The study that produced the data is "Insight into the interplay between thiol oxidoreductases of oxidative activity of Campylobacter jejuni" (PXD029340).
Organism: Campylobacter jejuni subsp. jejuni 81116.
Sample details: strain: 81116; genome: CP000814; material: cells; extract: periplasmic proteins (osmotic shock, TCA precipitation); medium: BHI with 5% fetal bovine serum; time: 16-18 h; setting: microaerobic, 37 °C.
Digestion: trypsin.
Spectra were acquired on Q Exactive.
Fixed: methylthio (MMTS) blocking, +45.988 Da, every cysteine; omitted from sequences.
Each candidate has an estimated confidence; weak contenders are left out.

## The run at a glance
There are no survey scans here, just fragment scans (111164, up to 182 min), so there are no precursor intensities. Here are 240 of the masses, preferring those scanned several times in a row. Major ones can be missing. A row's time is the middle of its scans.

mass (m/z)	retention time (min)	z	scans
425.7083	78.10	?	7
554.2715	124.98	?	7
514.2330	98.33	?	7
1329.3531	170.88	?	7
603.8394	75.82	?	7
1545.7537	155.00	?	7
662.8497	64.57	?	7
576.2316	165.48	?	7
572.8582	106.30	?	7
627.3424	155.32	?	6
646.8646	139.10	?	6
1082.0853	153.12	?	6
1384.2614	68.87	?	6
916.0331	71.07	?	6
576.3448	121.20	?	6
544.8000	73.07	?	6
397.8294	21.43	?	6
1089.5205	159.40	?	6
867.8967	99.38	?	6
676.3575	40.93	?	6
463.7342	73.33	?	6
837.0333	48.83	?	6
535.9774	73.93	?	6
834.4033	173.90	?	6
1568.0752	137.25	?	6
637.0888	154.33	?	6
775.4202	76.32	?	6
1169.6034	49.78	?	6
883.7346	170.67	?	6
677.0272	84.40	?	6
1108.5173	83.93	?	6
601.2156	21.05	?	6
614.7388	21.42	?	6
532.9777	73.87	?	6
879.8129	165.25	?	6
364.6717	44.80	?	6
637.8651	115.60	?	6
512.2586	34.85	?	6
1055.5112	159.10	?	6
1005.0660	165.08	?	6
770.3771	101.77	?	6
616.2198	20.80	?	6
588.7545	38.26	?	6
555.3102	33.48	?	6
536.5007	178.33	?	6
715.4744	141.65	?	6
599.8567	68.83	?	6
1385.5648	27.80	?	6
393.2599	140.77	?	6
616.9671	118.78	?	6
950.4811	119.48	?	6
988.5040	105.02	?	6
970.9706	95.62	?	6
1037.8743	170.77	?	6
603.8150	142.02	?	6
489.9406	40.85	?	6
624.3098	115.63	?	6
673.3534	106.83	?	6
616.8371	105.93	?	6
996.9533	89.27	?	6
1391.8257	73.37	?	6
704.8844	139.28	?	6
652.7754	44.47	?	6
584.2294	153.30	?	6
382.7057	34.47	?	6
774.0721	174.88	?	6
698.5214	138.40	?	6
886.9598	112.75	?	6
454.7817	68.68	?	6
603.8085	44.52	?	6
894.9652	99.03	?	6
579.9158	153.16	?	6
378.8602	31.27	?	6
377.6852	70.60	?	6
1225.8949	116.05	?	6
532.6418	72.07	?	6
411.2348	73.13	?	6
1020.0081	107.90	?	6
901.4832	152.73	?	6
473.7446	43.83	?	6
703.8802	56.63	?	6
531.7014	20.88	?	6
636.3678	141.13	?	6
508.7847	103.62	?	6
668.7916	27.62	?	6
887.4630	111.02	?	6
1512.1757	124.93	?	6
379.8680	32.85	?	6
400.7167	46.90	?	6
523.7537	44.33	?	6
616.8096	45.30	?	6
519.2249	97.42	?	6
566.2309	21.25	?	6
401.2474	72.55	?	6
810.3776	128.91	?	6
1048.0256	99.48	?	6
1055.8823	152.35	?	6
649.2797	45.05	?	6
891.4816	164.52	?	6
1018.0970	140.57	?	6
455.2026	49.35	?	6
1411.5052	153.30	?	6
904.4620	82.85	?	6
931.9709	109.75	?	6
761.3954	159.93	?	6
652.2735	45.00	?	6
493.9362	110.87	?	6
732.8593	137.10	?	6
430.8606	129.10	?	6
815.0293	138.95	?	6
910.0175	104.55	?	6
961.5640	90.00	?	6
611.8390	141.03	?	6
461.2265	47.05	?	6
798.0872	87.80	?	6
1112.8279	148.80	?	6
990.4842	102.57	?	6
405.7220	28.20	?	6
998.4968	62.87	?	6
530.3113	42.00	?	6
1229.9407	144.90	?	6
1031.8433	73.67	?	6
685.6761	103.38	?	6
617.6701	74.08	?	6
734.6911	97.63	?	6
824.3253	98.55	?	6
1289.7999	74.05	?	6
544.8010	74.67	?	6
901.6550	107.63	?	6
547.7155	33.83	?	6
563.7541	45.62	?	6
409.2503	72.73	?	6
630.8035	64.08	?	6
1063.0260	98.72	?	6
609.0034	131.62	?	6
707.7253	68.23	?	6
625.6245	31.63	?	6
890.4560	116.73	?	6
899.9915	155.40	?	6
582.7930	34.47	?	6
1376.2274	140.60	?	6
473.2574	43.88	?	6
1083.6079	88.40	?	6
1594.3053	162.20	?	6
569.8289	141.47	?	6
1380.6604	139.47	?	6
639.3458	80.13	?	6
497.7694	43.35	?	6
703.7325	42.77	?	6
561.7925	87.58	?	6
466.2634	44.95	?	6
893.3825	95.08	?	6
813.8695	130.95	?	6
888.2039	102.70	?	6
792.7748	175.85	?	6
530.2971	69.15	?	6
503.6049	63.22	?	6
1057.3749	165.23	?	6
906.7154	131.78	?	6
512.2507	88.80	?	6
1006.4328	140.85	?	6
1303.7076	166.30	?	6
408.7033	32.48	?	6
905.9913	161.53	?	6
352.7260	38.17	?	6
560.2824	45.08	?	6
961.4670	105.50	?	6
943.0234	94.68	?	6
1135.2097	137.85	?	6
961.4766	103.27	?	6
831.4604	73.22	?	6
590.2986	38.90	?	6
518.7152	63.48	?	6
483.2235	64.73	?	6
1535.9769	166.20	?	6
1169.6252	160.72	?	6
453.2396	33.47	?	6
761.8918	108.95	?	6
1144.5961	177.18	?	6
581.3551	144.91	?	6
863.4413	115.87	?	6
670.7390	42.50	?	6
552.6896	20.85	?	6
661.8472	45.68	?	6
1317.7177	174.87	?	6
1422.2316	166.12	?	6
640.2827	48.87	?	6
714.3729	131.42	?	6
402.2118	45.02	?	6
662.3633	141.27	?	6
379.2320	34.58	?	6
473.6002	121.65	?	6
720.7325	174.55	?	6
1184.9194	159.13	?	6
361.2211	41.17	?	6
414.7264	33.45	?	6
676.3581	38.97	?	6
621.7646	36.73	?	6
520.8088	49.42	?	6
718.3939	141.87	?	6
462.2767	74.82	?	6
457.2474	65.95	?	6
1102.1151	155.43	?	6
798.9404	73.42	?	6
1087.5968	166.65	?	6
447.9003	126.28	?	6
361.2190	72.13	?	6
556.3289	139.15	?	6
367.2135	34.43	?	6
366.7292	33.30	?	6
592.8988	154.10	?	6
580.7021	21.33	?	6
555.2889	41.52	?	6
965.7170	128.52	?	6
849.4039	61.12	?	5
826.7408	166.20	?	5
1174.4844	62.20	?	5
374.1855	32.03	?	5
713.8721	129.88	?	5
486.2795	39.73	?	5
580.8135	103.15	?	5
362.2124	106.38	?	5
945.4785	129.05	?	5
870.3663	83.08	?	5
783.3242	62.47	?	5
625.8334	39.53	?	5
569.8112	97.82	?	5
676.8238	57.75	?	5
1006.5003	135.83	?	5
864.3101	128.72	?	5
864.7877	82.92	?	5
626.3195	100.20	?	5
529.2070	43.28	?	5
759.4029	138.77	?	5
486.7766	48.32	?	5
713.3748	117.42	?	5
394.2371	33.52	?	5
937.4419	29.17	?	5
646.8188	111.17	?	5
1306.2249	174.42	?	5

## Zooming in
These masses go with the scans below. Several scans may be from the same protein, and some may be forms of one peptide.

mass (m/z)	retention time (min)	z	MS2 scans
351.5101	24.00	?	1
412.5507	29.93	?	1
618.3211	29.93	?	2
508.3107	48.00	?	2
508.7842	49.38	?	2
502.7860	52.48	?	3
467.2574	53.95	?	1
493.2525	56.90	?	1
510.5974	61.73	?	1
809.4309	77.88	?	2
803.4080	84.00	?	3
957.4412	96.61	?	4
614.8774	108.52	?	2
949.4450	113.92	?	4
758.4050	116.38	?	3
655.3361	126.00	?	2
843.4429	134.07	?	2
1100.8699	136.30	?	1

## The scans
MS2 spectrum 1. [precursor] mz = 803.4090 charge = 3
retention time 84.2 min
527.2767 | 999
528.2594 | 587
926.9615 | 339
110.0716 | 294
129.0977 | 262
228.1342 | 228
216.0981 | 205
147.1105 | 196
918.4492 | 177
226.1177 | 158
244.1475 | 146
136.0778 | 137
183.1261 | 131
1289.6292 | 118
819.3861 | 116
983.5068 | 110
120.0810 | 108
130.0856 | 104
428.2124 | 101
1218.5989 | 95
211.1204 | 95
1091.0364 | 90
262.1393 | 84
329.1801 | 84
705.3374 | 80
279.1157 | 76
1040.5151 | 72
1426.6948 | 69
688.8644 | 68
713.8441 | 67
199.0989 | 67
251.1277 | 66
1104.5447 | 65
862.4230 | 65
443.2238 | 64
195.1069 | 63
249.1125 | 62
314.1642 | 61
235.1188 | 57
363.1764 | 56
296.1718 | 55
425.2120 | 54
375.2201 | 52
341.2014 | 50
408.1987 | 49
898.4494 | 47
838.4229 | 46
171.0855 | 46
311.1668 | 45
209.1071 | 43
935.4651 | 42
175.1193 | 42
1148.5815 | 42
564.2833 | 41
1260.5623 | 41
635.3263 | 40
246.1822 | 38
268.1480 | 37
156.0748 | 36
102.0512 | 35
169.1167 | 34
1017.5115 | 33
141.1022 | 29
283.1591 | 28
Peptide: INTNIGALNAHANSVVNSNELDK (99%)
Source protein: Flagellin B (flaB, P22252)
Annotated peaks: 110.0716 [immonium H]; 130.0856 [y1-NH3]; 147.1105 [y1]; 228.1342 [b2]; 262.1393 [y2]; 311.1668 [b3-H2O]; 329.1801 [b3]; 375.2201 [y3]; 425.2120 [b4-H2O]; 443.2238 [b4]; 705.3374 [y6]; 713.8441 [y13++]; 819.3861 [y7]; 898.4494 [y17++]; 918.4492 [y8]; 926.9615 [y18++]; 983.5068 [y19++]; 1017.5115 [y9]; 1040.5151 [y20++]; 1091.0364 [y21++]; 1104.5447 [y10]; 1218.5989 [y11]; 1289.6292 [y12]; 1426.6948 [y13]

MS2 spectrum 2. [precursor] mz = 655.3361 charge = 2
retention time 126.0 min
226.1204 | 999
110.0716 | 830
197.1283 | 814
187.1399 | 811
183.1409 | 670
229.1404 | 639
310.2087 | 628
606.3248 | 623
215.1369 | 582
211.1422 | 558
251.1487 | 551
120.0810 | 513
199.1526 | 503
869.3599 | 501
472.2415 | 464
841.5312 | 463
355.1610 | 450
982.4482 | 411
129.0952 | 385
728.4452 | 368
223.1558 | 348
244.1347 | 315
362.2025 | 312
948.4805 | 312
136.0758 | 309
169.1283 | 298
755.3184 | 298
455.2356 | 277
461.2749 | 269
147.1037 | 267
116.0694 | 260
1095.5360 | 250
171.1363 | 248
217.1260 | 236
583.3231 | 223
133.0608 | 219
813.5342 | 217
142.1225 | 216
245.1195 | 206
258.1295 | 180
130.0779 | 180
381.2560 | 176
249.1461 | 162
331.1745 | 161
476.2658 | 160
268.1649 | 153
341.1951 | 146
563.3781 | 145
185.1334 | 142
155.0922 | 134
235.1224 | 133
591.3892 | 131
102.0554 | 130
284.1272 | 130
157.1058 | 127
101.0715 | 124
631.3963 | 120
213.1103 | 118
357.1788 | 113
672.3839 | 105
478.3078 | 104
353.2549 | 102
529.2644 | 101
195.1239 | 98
Peptide: ITLLNCPFSQK (99%)
Source protein: Branched-chain-amino-acid aminotransferase (ilvE, Q0PBN6)
Annotated peaks: 101.0715 [immonium Q]; 120.0810 [immonium F]; 197.1283 [b2-H2O]; 215.1369 [b2]; 310.2087 [b3-H2O]; 362.2025 [y3]; 606.3248 [y5]; 755.3184 [y6]; 869.3599 [y7]; 948.4805 [b8]; 982.4482 [y8]; 1095.5360 [y9]

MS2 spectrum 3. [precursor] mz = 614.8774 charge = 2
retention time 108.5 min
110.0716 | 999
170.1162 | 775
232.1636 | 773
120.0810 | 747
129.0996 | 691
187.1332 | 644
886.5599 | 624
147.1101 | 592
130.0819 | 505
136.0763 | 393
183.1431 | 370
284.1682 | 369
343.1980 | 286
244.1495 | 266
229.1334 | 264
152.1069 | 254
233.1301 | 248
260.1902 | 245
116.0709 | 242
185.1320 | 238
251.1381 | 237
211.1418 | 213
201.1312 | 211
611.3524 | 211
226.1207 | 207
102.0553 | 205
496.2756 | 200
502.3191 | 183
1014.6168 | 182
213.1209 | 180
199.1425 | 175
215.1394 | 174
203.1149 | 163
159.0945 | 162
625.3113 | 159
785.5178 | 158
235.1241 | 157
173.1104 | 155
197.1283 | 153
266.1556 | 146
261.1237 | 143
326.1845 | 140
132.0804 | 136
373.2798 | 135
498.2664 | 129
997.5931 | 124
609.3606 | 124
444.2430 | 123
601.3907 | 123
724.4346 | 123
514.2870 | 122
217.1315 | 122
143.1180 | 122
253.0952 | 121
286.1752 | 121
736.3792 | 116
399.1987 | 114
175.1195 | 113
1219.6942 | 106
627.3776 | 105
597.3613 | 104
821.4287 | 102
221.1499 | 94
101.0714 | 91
Peptide: KVDTALIDIIK (70%)
Source protein: Uncharacterized protein (MTVDSCj07_a0038, A0A1D8JKW6), if the peptide is right
Annotated peaks: 147.1101 [y1]; 211.1418 [b2-NH3]; 343.1980 [b3]; 373.2798 [y3]; 444.2430 [b4]; 601.3907 [y5]; 724.4346 [b7-NH3]; 785.5178 [y7]; 886.5599 [y8]

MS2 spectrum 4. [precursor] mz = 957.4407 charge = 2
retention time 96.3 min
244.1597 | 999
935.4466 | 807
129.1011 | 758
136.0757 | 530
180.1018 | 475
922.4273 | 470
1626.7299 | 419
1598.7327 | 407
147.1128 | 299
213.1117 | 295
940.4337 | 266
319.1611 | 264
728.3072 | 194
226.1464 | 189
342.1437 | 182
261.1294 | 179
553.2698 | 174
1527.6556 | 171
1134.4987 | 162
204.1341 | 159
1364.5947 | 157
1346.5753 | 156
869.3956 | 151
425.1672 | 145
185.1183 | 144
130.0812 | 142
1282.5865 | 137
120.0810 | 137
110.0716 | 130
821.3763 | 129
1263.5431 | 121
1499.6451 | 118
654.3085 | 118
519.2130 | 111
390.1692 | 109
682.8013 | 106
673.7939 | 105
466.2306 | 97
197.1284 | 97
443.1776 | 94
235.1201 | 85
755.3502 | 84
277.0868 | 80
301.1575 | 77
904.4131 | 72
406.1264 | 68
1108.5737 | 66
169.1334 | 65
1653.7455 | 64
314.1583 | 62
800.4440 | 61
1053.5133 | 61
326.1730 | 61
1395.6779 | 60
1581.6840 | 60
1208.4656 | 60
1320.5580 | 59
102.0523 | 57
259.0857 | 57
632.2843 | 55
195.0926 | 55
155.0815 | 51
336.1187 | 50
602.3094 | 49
Peptide: LM[Oxidation]EELDNIANTTSFDGK (99%)
Source protein: Flagellin (flaA, A0A3G2CDZ3)
Annotated peaks: 120.0810 [immonium F]; 129.1011 [y1-H2O]; 147.1128 [y1]; 197.1284 [b2-CH4SO]; 204.1341 [y2]; 261.1294 [b2]; 319.1611 [y3]; 326.1730 [b3-CH4SO]; 390.1692 [b3]; 406.1264 [int. M[Oxidation]EE]; 466.2306 [y4]; 519.2130 [b4]; 553.2698 [y5]; 632.2843 [b5]; 654.3085 [y6]; 755.3502 [y7]; 869.3956 [y8]; 922.4273 [y9-H2O]; 940.4337 [y9]; 1053.5133 [y10]; 1282.5865 [y12]; 1395.6779 [y13]; 1653.7455 [y15]

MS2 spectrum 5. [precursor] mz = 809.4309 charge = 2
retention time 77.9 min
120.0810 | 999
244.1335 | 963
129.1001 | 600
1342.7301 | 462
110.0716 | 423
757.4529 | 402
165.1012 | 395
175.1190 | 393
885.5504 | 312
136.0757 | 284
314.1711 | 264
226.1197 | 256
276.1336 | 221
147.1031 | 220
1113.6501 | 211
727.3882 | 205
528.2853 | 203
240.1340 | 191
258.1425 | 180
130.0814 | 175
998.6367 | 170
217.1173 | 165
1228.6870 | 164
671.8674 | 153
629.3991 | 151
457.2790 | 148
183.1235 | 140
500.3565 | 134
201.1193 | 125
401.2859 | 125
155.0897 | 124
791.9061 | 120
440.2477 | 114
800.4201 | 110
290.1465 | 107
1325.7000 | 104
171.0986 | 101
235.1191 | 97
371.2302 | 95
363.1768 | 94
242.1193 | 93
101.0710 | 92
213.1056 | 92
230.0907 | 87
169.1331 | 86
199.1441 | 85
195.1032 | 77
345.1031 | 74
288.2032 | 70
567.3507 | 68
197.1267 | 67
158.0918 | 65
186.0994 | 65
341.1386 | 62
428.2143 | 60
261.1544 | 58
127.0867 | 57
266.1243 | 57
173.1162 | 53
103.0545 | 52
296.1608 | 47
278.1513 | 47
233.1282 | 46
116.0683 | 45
Peptide: FQNDDLKQEVLLR (99%)
Source protein: Threonine--tRNA ligase (thrS, A8FK07)
Annotated peaks: 101.0710 [immonium Q]; 120.0810 [immonium F]; 158.0918 [y1-NH3]; 175.1190 [y1]; 276.1336 [b2]; 288.2032 [y2]; 345.1031 [int. NDD]; 401.2859 [y3]; 500.3565 [y4]; 629.3991 [y5]; 671.8674 [y11++]; 727.3882 [y12-NH3++]; 757.4529 [y6]; 800.4201 [precursor-H2O++]; 885.5504 [y7]; 998.6367 [y8]; 1113.6501 [y9]; 1228.6870 [y10]; 1325.7000 [y11-NH3]; 1342.7301 [y11]

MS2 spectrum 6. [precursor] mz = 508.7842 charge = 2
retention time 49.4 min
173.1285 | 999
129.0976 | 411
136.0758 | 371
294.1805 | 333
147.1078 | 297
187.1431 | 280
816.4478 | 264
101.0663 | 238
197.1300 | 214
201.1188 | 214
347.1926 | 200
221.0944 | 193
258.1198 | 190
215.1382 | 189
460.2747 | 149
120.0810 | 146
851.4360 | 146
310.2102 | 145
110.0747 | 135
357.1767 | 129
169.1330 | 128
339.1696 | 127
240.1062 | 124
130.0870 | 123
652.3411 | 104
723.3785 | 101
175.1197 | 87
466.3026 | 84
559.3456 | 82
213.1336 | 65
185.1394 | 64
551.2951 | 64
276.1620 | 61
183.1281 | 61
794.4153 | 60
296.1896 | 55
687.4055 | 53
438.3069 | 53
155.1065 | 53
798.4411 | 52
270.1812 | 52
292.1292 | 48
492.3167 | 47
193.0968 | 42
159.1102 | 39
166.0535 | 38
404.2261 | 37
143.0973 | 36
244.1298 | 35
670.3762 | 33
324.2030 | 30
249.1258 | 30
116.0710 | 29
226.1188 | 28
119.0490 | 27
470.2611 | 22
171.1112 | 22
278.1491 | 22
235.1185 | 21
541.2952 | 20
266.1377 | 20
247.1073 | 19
Peptide: TVEQVIAEK (99%)
Source protein: Elongation factor Ts (tsf, A8FMN7)
Annotated peaks: 130.0870 [y1-NH3]; 173.1285 [a2]; 347.1926 [y3]; 357.1767 [int. VEQ]; 460.2747 [y4]; 470.2611 [int. EQVI]; 559.3456 [y5]; 670.3762 [b6]; 687.4055 [y6]; 798.4411 [y7-H2O]; 816.4478 [y7]

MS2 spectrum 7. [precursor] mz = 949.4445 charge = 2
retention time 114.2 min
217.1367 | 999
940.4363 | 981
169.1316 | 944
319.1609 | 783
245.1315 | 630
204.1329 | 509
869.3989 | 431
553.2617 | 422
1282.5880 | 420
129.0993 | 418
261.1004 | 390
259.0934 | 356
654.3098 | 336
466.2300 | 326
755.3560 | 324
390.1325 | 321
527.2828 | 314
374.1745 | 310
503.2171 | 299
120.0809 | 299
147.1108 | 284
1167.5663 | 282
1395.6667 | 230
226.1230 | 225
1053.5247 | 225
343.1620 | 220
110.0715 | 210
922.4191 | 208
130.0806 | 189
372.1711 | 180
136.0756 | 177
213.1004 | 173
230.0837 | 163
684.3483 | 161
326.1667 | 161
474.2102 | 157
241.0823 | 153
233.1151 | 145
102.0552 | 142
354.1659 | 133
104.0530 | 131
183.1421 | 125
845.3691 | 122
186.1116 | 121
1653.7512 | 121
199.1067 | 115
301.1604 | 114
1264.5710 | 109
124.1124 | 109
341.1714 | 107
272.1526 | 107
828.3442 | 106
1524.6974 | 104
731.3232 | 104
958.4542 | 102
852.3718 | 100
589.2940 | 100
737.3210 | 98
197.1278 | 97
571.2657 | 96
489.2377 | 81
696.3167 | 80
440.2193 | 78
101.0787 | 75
Relative to scan 4, the neutral mass is about 15.99 Da lighter. Shared peaks include scan 4's y6, y7, y8, y9, y10, y12, y13 and y15. Moved by the same mass: scan 4's b2 to 245.1315, b3 to 374.1745, b4 to 503.2171.
Peptide: LMEELDNIANTTSFDGK (99%)
Source protein: Flagellin (flaA, A0A3G2CDZ3)
Annotated peaks: 102.0552 [immonium E]; 104.0530 [immonium M]; 120.0809 [immonium F]; 147.1108 [y1]; 204.1329 [y2]; 217.1367 [a2]; 241.0823 [int. EE-H2O]; 245.1315 [b2]; 259.0934 [int. EE]; 319.1609 [y3]; 343.1620 [int. LDN]; 374.1745 [b3]; 390.1325 [int. MEE]; 466.2300 [y4]; 503.2171 [b4]; 553.2617 [y5]; 654.3098 [y6]; 731.3232 [b6]; 755.3560 [y7]; 828.3442 [b7-NH3]; 845.3691 [b7]; 852.3718 [y8-NH3]; 869.3989 [y8]; 922.4191 [y9-H2O]; 940.4363 [y9]; 958.4542 [b8]; 1053.5247 [y10]; 1167.5663 [y11]; 1264.5710 [y12-H2O]; 1282.5880 [y12]; 1395.6667 [y13]; 1653.7512 [y15]

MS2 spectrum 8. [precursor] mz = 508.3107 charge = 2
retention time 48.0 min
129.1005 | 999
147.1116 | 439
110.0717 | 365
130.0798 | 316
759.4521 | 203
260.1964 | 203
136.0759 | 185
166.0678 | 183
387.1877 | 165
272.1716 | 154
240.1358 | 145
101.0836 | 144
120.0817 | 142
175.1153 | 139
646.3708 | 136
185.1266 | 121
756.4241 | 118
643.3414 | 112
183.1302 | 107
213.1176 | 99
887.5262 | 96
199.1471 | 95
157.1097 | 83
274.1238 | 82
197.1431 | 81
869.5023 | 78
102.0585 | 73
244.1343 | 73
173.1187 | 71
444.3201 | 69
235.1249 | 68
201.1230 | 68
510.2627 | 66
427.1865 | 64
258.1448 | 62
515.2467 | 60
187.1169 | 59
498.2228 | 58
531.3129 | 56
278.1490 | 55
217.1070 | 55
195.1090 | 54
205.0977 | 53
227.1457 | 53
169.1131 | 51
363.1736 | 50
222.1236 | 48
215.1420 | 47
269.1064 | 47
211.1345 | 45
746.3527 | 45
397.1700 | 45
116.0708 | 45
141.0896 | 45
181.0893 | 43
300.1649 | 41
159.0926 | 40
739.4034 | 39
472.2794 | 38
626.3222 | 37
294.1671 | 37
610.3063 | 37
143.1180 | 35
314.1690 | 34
Peptide: KQLSDAILK (99%)
Source protein: Elongation factor Ts (tsf, A8FMN7)
Annotated peaks: 129.1005 [y1-H2O]; 147.1116 [y1]; 240.1358 [b2-NH3]; 260.1964 [y2]; 387.1877 [int. LSDA]; 444.3201 [y4]; 626.3222 [b6-NH3]; 643.3414 [b6]; 646.3708 [y6]; 739.4034 [b7-NH3]; 756.4241 [b7]; 759.4521 [y7]; 869.5023 [b8]; 887.5262 [y8]

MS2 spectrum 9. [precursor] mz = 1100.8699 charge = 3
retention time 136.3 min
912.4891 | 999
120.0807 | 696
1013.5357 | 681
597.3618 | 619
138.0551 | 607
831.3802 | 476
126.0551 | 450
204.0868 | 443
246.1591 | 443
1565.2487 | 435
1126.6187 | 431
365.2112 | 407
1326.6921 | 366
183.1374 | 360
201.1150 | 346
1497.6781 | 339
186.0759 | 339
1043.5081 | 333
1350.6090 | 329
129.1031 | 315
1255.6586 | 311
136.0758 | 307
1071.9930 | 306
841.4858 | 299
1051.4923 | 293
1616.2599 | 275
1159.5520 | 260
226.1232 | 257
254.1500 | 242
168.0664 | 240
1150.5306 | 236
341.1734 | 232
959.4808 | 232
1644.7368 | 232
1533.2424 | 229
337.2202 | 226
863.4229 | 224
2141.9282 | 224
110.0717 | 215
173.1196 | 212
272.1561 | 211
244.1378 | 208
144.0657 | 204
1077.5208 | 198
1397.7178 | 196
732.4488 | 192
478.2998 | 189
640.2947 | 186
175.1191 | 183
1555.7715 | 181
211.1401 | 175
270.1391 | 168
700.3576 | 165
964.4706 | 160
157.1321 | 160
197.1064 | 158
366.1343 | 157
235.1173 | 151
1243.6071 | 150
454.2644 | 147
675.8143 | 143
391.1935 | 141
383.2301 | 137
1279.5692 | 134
Peptide: ISRDEVYTADEAFFTGTAAEITPINNIDAR (99%)
Source protein: Branched-chain-amino-acid aminotransferase (ilvE, Q0PBN6)
Annotated peaks: 120.0807 [immonium F]; 136.0758 [immonium Y]; 175.1191 [y1]; 246.1591 [y2]; 640.2947 [b11++]; 675.8143 [b12++]; 700.3576 [b6]; 863.4229 [b7]; 912.4891 [y8]; 964.4706 [b8]; 1013.5357 [y9]; 1126.6187 [y10]; 1150.5306 [b10]; 1243.6071 [b23++]; 1255.6586 [y11]; 1279.5692 [b11]; 1326.6921 [y12]; 1350.6090 [b12]; 1397.7178 [y13]; 1497.6781 [b13]; 1644.7368 [b14]

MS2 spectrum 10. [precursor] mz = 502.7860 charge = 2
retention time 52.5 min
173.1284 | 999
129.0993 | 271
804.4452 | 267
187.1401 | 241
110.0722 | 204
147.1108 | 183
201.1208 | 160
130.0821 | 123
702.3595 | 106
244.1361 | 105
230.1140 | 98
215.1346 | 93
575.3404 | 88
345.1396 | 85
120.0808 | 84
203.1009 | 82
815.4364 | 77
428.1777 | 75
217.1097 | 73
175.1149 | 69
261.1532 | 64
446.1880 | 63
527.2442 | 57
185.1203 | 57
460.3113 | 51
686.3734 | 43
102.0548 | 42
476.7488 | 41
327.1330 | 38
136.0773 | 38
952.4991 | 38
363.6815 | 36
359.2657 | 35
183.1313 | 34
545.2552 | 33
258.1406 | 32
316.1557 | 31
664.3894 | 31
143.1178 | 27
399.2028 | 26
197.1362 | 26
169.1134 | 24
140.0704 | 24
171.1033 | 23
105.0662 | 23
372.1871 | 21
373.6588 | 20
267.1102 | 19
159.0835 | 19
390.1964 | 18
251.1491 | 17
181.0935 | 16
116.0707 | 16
Peptide: SITQDTVLK (75%)
Source protein: Branched-chain-amino-acid aminotransferase (ilvE, Q0PBN6), if the peptide is right
Annotated peaks: 147.1108 [y1]; 173.1284 [a2]; 201.1208 [b2]; 230.1140 [int. TQ]; 345.1396 [int. TQD]; 359.2657 [y3]; 446.1880 [int. TQDT]; 460.3113 [y4]; 527.2442 [b5-H2O]; 545.2552 [b5]; 575.3404 [y5]; 686.3734 [y6-NH3]; 804.4452 [y7]

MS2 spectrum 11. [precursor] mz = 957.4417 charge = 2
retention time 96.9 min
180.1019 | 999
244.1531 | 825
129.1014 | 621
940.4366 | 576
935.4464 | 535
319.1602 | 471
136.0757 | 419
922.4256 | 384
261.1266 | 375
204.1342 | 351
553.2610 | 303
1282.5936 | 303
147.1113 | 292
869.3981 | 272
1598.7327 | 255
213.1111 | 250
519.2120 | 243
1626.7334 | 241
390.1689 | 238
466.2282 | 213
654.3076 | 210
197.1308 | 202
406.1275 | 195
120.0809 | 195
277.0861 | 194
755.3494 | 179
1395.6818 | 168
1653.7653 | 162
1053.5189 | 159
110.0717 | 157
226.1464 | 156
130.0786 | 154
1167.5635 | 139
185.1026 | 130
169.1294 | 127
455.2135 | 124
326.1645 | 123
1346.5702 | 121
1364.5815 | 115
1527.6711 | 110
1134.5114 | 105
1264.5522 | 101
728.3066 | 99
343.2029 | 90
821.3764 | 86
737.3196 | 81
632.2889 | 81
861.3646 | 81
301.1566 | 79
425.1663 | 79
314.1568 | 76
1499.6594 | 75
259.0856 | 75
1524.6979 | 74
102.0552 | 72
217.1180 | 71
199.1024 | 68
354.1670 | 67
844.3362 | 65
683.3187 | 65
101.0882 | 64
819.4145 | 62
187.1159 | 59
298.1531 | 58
Same precursor as scan 4. Shared peaks include that scan's y6, y7, y8, y9, y10, y12, y13 and y15.
Peptide: LM[Oxidation]EELDNIANTTSFDGK (99%)
Source protein: Flagellin (flaA, A0A3G2CDZ3)
Annotated peaks: 102.0552 [immonium E]; 120.0809 [immonium F]; 129.1014 [y1-H2O]; 147.1113 [y1]; 204.1342 [y2]; 261.1266 [b2]; 277.0861 [int. M[Oxidation]E]; 319.1602 [y3]; 390.1689 [b3]; 406.1275 [int. M[Oxidation]EE]; 455.2135 [b4-CH4SO]; 466.2282 [y4]; 519.2120 [b4]; 553.2610 [y5]; 632.2889 [b5]; 654.3076 [y6]; 683.3187 [b6-CH4SO]; 755.3494 [y7]; 844.3362 [b7-NH3]; 861.3646 [b7]; 869.3981 [y8]; 922.4256 [y9-H2O]; 940.4366 [y9]; 1053.5189 [y10]; 1167.5635 [y11]; 1282.5936 [y12]; 1395.6818 [y13]; 1653.7653 [y15]

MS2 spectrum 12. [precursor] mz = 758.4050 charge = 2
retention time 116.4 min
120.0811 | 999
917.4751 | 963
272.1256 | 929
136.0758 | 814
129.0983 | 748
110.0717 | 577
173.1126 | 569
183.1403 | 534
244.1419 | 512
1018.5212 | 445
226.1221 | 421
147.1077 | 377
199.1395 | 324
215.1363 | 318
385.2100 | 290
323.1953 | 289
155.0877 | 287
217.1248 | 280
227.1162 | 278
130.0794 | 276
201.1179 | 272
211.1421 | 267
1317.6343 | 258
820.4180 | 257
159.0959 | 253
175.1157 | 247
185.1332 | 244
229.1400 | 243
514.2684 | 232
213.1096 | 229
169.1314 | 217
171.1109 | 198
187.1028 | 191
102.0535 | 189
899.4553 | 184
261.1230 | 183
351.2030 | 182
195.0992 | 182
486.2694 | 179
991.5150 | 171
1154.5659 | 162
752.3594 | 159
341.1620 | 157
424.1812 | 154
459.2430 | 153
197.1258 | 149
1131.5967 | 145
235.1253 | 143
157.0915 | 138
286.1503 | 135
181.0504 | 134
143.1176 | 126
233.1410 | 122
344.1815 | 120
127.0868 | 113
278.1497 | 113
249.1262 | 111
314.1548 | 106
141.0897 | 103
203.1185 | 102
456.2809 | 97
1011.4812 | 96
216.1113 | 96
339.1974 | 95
Peptide: DGVLITPPNDFSLK (85%)
Source protein: Branched-chain-amino-acid aminotransferase (ilvE, Q0PBN6)
Annotated peaks: 120.0811 [immonium F]; 272.1256 [b3]; 385.2100 [b4]; 424.1812 [int. PPND]; 459.2430 [y8++]; 820.4180 [y7]; 899.4553 [y8-H2O]; 917.4751 [y8]; 1018.5212 [y9]; 1131.5967 [y10]

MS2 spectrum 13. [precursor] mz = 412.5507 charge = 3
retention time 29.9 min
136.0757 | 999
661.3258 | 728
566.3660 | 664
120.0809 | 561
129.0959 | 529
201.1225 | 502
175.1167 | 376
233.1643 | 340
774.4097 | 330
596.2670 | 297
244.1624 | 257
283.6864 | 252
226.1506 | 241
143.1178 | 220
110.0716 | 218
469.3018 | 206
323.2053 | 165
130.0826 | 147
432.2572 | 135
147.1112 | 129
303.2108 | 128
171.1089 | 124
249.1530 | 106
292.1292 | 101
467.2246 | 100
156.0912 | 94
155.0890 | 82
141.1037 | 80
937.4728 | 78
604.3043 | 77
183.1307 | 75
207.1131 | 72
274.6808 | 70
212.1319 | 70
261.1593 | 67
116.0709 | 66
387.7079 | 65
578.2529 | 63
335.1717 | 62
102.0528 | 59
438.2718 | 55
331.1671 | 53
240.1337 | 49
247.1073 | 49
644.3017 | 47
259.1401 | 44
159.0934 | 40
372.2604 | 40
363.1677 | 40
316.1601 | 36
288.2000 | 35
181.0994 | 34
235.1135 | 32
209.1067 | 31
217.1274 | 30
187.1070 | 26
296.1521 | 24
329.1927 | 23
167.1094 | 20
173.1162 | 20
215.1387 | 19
Peptide: VAGAYLGGDEKR (99%)
Source protein: Threonine--tRNA ligase (thrS, A8FK07)
Annotated peaks: 136.0757 [immonium Y]; 143.1178 [a2]; 175.1167 [y1]; 292.1292 [int. GAY]; 303.2108 [y2]; 331.1671 [y6++]; 363.1677 [int. AGAY]; 387.7079 [y7++]; 432.2572 [y3]; 604.3043 [y5]; 644.3017 [y6-NH3]; 661.3258 [y6]; 774.4097 [y7]; 937.4728 [y8]

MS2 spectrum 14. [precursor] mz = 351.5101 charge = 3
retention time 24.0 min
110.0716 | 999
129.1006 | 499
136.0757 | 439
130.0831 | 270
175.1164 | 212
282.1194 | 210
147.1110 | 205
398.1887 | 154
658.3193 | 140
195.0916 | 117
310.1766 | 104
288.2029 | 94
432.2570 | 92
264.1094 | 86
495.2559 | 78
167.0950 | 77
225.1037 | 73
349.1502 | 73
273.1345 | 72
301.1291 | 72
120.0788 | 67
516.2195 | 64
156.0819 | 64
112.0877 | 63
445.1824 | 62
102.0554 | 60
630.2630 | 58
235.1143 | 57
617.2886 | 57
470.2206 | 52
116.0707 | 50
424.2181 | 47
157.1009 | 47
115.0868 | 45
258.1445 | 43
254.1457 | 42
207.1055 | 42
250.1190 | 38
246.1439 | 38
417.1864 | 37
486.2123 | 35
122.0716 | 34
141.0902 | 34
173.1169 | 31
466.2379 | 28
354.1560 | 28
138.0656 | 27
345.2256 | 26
Peptide: ISGHYANYK (99%)
Source protein: Threonine--tRNA ligase (thrS, A8FK07)
Annotated peaks: 110.0716 [immonium H]; 129.1006 [y1-H2O]; 136.0757 [immonium Y]; 147.1110 [y1]; 258.1445 [b3]; 264.1094 [int. SGH-H2O]; 273.1345 [int. HY-CO]; 282.1194 [int. SGH]; 301.1291 [int. HY]; 310.1766 [y2]; 349.1502 [int. YAN]; 398.1887 [y6++]; 424.2181 [y3]; 445.1824 [int. SGHY]; 470.2206 [y8++]; 486.2123 [int. HYAN]; 495.2559 [y4]; 658.3193 [y5]

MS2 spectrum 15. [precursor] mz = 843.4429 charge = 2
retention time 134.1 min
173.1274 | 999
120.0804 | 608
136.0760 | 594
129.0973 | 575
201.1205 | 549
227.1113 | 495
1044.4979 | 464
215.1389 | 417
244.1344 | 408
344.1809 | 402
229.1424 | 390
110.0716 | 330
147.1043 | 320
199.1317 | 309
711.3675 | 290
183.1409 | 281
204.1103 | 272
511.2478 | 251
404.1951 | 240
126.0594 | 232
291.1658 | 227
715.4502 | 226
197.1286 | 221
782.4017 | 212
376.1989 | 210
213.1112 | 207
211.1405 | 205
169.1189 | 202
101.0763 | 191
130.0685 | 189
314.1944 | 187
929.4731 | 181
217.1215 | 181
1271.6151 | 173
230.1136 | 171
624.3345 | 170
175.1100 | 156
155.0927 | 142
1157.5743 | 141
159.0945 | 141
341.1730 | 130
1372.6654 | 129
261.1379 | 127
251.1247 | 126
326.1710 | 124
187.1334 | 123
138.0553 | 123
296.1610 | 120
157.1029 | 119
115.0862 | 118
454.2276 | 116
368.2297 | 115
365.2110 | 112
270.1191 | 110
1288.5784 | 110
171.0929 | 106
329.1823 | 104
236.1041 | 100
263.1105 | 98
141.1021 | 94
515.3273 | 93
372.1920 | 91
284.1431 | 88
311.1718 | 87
Peptide: SILTNIDFASLGYSGK (99%)
Source protein: Uncharacterized protein (FBF98_06270, A0A5Z1QFP3)
Annotated peaks: 120.0804 [immonium F]; 136.0760 [immonium Y]; 173.1274 [a2]; 201.1205 [b2]; 291.1658 [y3]; 311.1718 [int. LTN-H2O]; 329.1823 [int. LTN]; 454.2276 [y4]; 511.2478 [y5]; 624.3345 [y6]; 711.3675 [y7]; 782.4017 [y8]; 929.4731 [y9]; 1044.4979 [y10]; 1157.5743 [y11]; 1271.6151 [y12]; 1372.6654 [y13]

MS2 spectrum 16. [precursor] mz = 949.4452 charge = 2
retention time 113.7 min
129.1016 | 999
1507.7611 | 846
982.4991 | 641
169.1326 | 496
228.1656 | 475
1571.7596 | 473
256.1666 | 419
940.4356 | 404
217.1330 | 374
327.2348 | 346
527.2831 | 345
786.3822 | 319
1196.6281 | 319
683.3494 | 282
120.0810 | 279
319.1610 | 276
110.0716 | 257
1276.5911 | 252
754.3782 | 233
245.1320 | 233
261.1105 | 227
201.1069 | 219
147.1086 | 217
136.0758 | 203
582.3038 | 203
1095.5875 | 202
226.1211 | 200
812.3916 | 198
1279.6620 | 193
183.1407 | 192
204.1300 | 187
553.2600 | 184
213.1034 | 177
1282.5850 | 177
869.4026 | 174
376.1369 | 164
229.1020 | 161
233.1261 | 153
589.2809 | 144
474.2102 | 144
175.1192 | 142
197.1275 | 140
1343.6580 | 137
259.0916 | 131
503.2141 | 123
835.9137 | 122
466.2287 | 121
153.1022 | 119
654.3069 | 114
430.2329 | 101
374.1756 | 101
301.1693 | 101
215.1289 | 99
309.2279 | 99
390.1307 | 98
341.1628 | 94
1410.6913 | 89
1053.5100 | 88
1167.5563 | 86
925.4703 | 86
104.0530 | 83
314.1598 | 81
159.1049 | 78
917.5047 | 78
The same precursor as scan 7. Shared peaks include scan 7's y4, y5, y6, y8, y9, y10, y11 and y12.
Peptide: LMEELDNIANTTSFDGK (99%)
Source protein: Flagellin (flaA, A0A3G2CDZ3)
Annotated peaks: 104.0530 [immonium M]; 120.0810 [immonium F]; 129.1016 [y1-H2O]; 217.1330 [a2]; 245.1320 [b2]; 319.1610 [y3]; 374.1756 [b3]; 466.2287 [y4]; 503.2141 [b4]; 553.2600 [y5]; 654.3069 [y6]; 869.4026 [y8]; 940.4356 [y9]; 1053.5100 [y10]; 1167.5563 [y11]; 1282.5850 [y12]

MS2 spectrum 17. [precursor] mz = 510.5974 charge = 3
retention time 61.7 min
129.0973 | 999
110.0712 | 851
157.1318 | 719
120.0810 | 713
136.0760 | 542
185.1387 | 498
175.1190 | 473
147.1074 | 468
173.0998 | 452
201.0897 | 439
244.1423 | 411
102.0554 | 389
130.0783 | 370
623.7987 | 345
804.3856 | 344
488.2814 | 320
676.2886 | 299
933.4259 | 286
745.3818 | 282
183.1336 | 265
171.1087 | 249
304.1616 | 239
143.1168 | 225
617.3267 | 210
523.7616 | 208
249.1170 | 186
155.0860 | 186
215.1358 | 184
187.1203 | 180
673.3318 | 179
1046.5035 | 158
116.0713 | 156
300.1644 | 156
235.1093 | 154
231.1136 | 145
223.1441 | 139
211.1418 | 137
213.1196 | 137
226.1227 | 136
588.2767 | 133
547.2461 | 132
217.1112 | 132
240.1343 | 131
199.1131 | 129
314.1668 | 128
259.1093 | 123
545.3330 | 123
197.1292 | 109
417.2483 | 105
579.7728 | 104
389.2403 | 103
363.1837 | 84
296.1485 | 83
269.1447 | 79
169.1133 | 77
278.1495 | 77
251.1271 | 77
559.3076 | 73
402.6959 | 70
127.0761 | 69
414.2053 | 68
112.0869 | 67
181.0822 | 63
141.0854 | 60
Peptide: ALVAELEKENEER (99%)
Source protein: Elongation factor Ts (tsf, A8FMN7)
Annotated peaks: 102.0554 [immonium E]; 112.0869 [immonium R-NH3]; 157.1318 [a2]; 175.1190 [y1]; 304.1616 [y2]; 402.6959 [y6++]; 523.7616 [y8++]; 547.2461 [y4]; 579.7728 [y9-NH3++]; 588.2767 [y9++]; 623.7987 [y10++]; 673.3318 [y11++]; 676.2886 [y5]; 804.3856 [y6]; 933.4259 [y7]; 1046.5035 [y8]

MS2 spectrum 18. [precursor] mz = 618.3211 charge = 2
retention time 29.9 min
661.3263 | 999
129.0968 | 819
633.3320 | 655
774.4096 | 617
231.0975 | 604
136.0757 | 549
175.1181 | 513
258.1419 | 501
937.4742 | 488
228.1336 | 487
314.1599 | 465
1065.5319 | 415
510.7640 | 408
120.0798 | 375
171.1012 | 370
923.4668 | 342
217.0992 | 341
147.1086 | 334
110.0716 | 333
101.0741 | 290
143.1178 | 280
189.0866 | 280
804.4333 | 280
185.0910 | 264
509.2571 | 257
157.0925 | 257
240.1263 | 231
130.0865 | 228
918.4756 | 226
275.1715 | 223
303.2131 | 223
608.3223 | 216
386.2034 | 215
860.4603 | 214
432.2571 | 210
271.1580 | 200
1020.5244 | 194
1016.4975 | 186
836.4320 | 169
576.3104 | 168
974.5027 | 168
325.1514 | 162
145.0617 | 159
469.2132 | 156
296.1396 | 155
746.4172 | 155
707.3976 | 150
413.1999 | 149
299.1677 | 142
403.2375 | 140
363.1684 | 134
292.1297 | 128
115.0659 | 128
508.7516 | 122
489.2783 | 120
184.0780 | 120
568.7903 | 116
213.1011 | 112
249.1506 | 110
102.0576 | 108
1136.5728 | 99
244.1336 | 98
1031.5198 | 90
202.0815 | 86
The same neutral mass as scan 13, in a different charge state and at about the same time. Shared peaks include that scan's y1, y2, y3, y6, y7 and y8.
Peptide: VAGAYLGGDEKR (99%)
Source protein: Threonine--tRNA ligase (thrS, A8FK07)
Annotated peaks: 136.0757 [immonium Y]; 143.1178 [a2]; 175.1181 [y1]; 228.1336 [b3]; 292.1297 [int. GAY]; 299.1677 [b4]; 303.2131 [y2]; 363.1684 [int. AGAY]; 432.2571 [y3]; 568.7903 [y11++]; 661.3263 [y6]; 774.4096 [y7]; 937.4742 [y8]; 1065.5319 [y10]; 1136.5728 [y11]

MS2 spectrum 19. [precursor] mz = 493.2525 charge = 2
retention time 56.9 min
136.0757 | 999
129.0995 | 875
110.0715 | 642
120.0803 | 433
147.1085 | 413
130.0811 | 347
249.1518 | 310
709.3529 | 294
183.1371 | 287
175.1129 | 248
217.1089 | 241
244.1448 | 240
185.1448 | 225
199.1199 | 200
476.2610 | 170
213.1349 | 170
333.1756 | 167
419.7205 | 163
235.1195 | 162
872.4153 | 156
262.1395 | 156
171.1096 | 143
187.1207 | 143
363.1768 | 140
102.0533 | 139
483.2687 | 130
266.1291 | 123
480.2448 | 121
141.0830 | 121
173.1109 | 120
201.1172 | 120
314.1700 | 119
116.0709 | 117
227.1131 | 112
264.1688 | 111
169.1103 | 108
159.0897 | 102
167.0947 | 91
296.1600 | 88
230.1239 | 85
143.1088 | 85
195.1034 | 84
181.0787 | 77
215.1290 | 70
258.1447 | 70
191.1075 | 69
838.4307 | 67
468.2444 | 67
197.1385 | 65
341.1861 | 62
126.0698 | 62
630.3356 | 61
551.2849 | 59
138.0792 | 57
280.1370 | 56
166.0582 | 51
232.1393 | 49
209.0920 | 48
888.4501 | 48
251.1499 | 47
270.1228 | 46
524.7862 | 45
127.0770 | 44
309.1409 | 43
Peptide: IYGTAFADK (99%)
Source protein: Threonine--tRNA ligase (thrS, A8FK07)
Annotated peaks: 120.0803 [immonium F]; 136.0757 [immonium Y]; 262.1395 [y2]; 333.1756 [y3]; 480.2448 [y4]; 551.2849 [y5]; 709.3529 [y7]; 872.4153 [y8]

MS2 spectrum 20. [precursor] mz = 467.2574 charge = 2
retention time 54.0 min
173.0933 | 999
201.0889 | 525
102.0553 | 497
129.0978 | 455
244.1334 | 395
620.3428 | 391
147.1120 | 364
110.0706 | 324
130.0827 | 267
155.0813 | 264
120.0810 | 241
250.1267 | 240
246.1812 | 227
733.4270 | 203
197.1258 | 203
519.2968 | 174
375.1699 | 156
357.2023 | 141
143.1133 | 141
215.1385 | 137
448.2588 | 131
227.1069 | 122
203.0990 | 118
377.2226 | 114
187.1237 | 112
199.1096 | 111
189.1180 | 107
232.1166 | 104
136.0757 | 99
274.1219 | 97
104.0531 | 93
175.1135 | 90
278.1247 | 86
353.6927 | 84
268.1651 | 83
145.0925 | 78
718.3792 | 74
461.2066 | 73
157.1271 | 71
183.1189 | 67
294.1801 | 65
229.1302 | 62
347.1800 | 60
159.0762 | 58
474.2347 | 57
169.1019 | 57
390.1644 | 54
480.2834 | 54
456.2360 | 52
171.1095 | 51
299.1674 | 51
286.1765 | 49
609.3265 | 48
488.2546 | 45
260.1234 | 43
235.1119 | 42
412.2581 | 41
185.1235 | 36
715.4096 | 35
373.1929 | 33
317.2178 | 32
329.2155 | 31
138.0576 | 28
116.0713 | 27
Peptide: AEITAAMVK (99%)
Source protein: Elongation factor Ts (tsf, A8FMN7)
Annotated peaks: 102.0553 [immonium E]; 104.0531 [immonium M]; 147.1120 [y1]; 173.0933 [a2]; 201.0889 [b2]; 246.1812 [y2]; 274.1219 [int. AAM]; 286.1765 [a3]; 373.1929 [int. AAMV]; 375.1699 [int. TAAM]; 377.2226 [y3]; 448.2588 [y4]; 519.2968 [y5]; 620.3428 [y6]; 715.4096 [y7-H2O]; 733.4270 [y7]

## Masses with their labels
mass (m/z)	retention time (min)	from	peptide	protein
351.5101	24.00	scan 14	ISGHYANYK	thrS
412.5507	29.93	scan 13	VAGAYLGGDEKR	thrS
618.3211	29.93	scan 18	VAGAYLGGDEKR	thrS
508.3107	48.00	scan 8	KQLSDAILK	tsf
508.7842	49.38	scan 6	TVEQVIAEK	tsf
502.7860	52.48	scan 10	SITQDTVLK (uncertain)	ilvE, if the peptide is right
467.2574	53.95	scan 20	AEITAAMVK	tsf
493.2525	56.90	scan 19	IYGTAFADK	thrS
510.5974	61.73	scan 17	ALVAELEKENEER	tsf
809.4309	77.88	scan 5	FQNDDLKQEVLLR	thrS
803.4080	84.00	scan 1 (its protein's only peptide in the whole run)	INTNIGALNAHANSVVNSNELDK	flaB (rests on one peptide)
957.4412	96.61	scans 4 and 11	LM[Oxidation]EELDNIANTTSFDGK	flaA
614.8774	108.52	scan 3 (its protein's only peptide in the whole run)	KVDTALIDIIK (uncertain)	Uncharacterized protein (A0A1D8JKW6), if the peptide is right (rests on one peptide)
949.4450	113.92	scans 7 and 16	LMEELDNIANTTSFDGK	flaA
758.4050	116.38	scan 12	DGVLITPPNDFSLK	ilvE
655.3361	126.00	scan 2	ITLLNCPFSQK	ilvE
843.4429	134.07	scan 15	SILTNIDFASLGYSGK	Uncharacterized protein (A0A5Z1QFP3)
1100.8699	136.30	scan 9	ISRDEVYTADEAFFTGTAAEITPINNIDAR	ilvE

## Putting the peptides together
- Scans 2, 9 and 12: 3 peptides of Branched-chain-amino-acid aminotransferase (ilvE, Q0PBN6). These scans cover residues 65-75, 203-216 and 239-268 of its 304 residues. Scan 10 may belong here too.
- Scans 5, 13, 14, 18 and 19: 4 peptides of Threonine--tRNA ligase (thrS, A8FK07). These scans cover residues 117-129, 166-177, 183-191 and 272-280 of its 602 residues.
- Scans 6, 8, 17 and 20: 4 peptides of Elongation factor Ts (tsf, A8FMN7). These scans cover residues 2-10, 216-228, 248-256 and 312-320 of its 357 residues.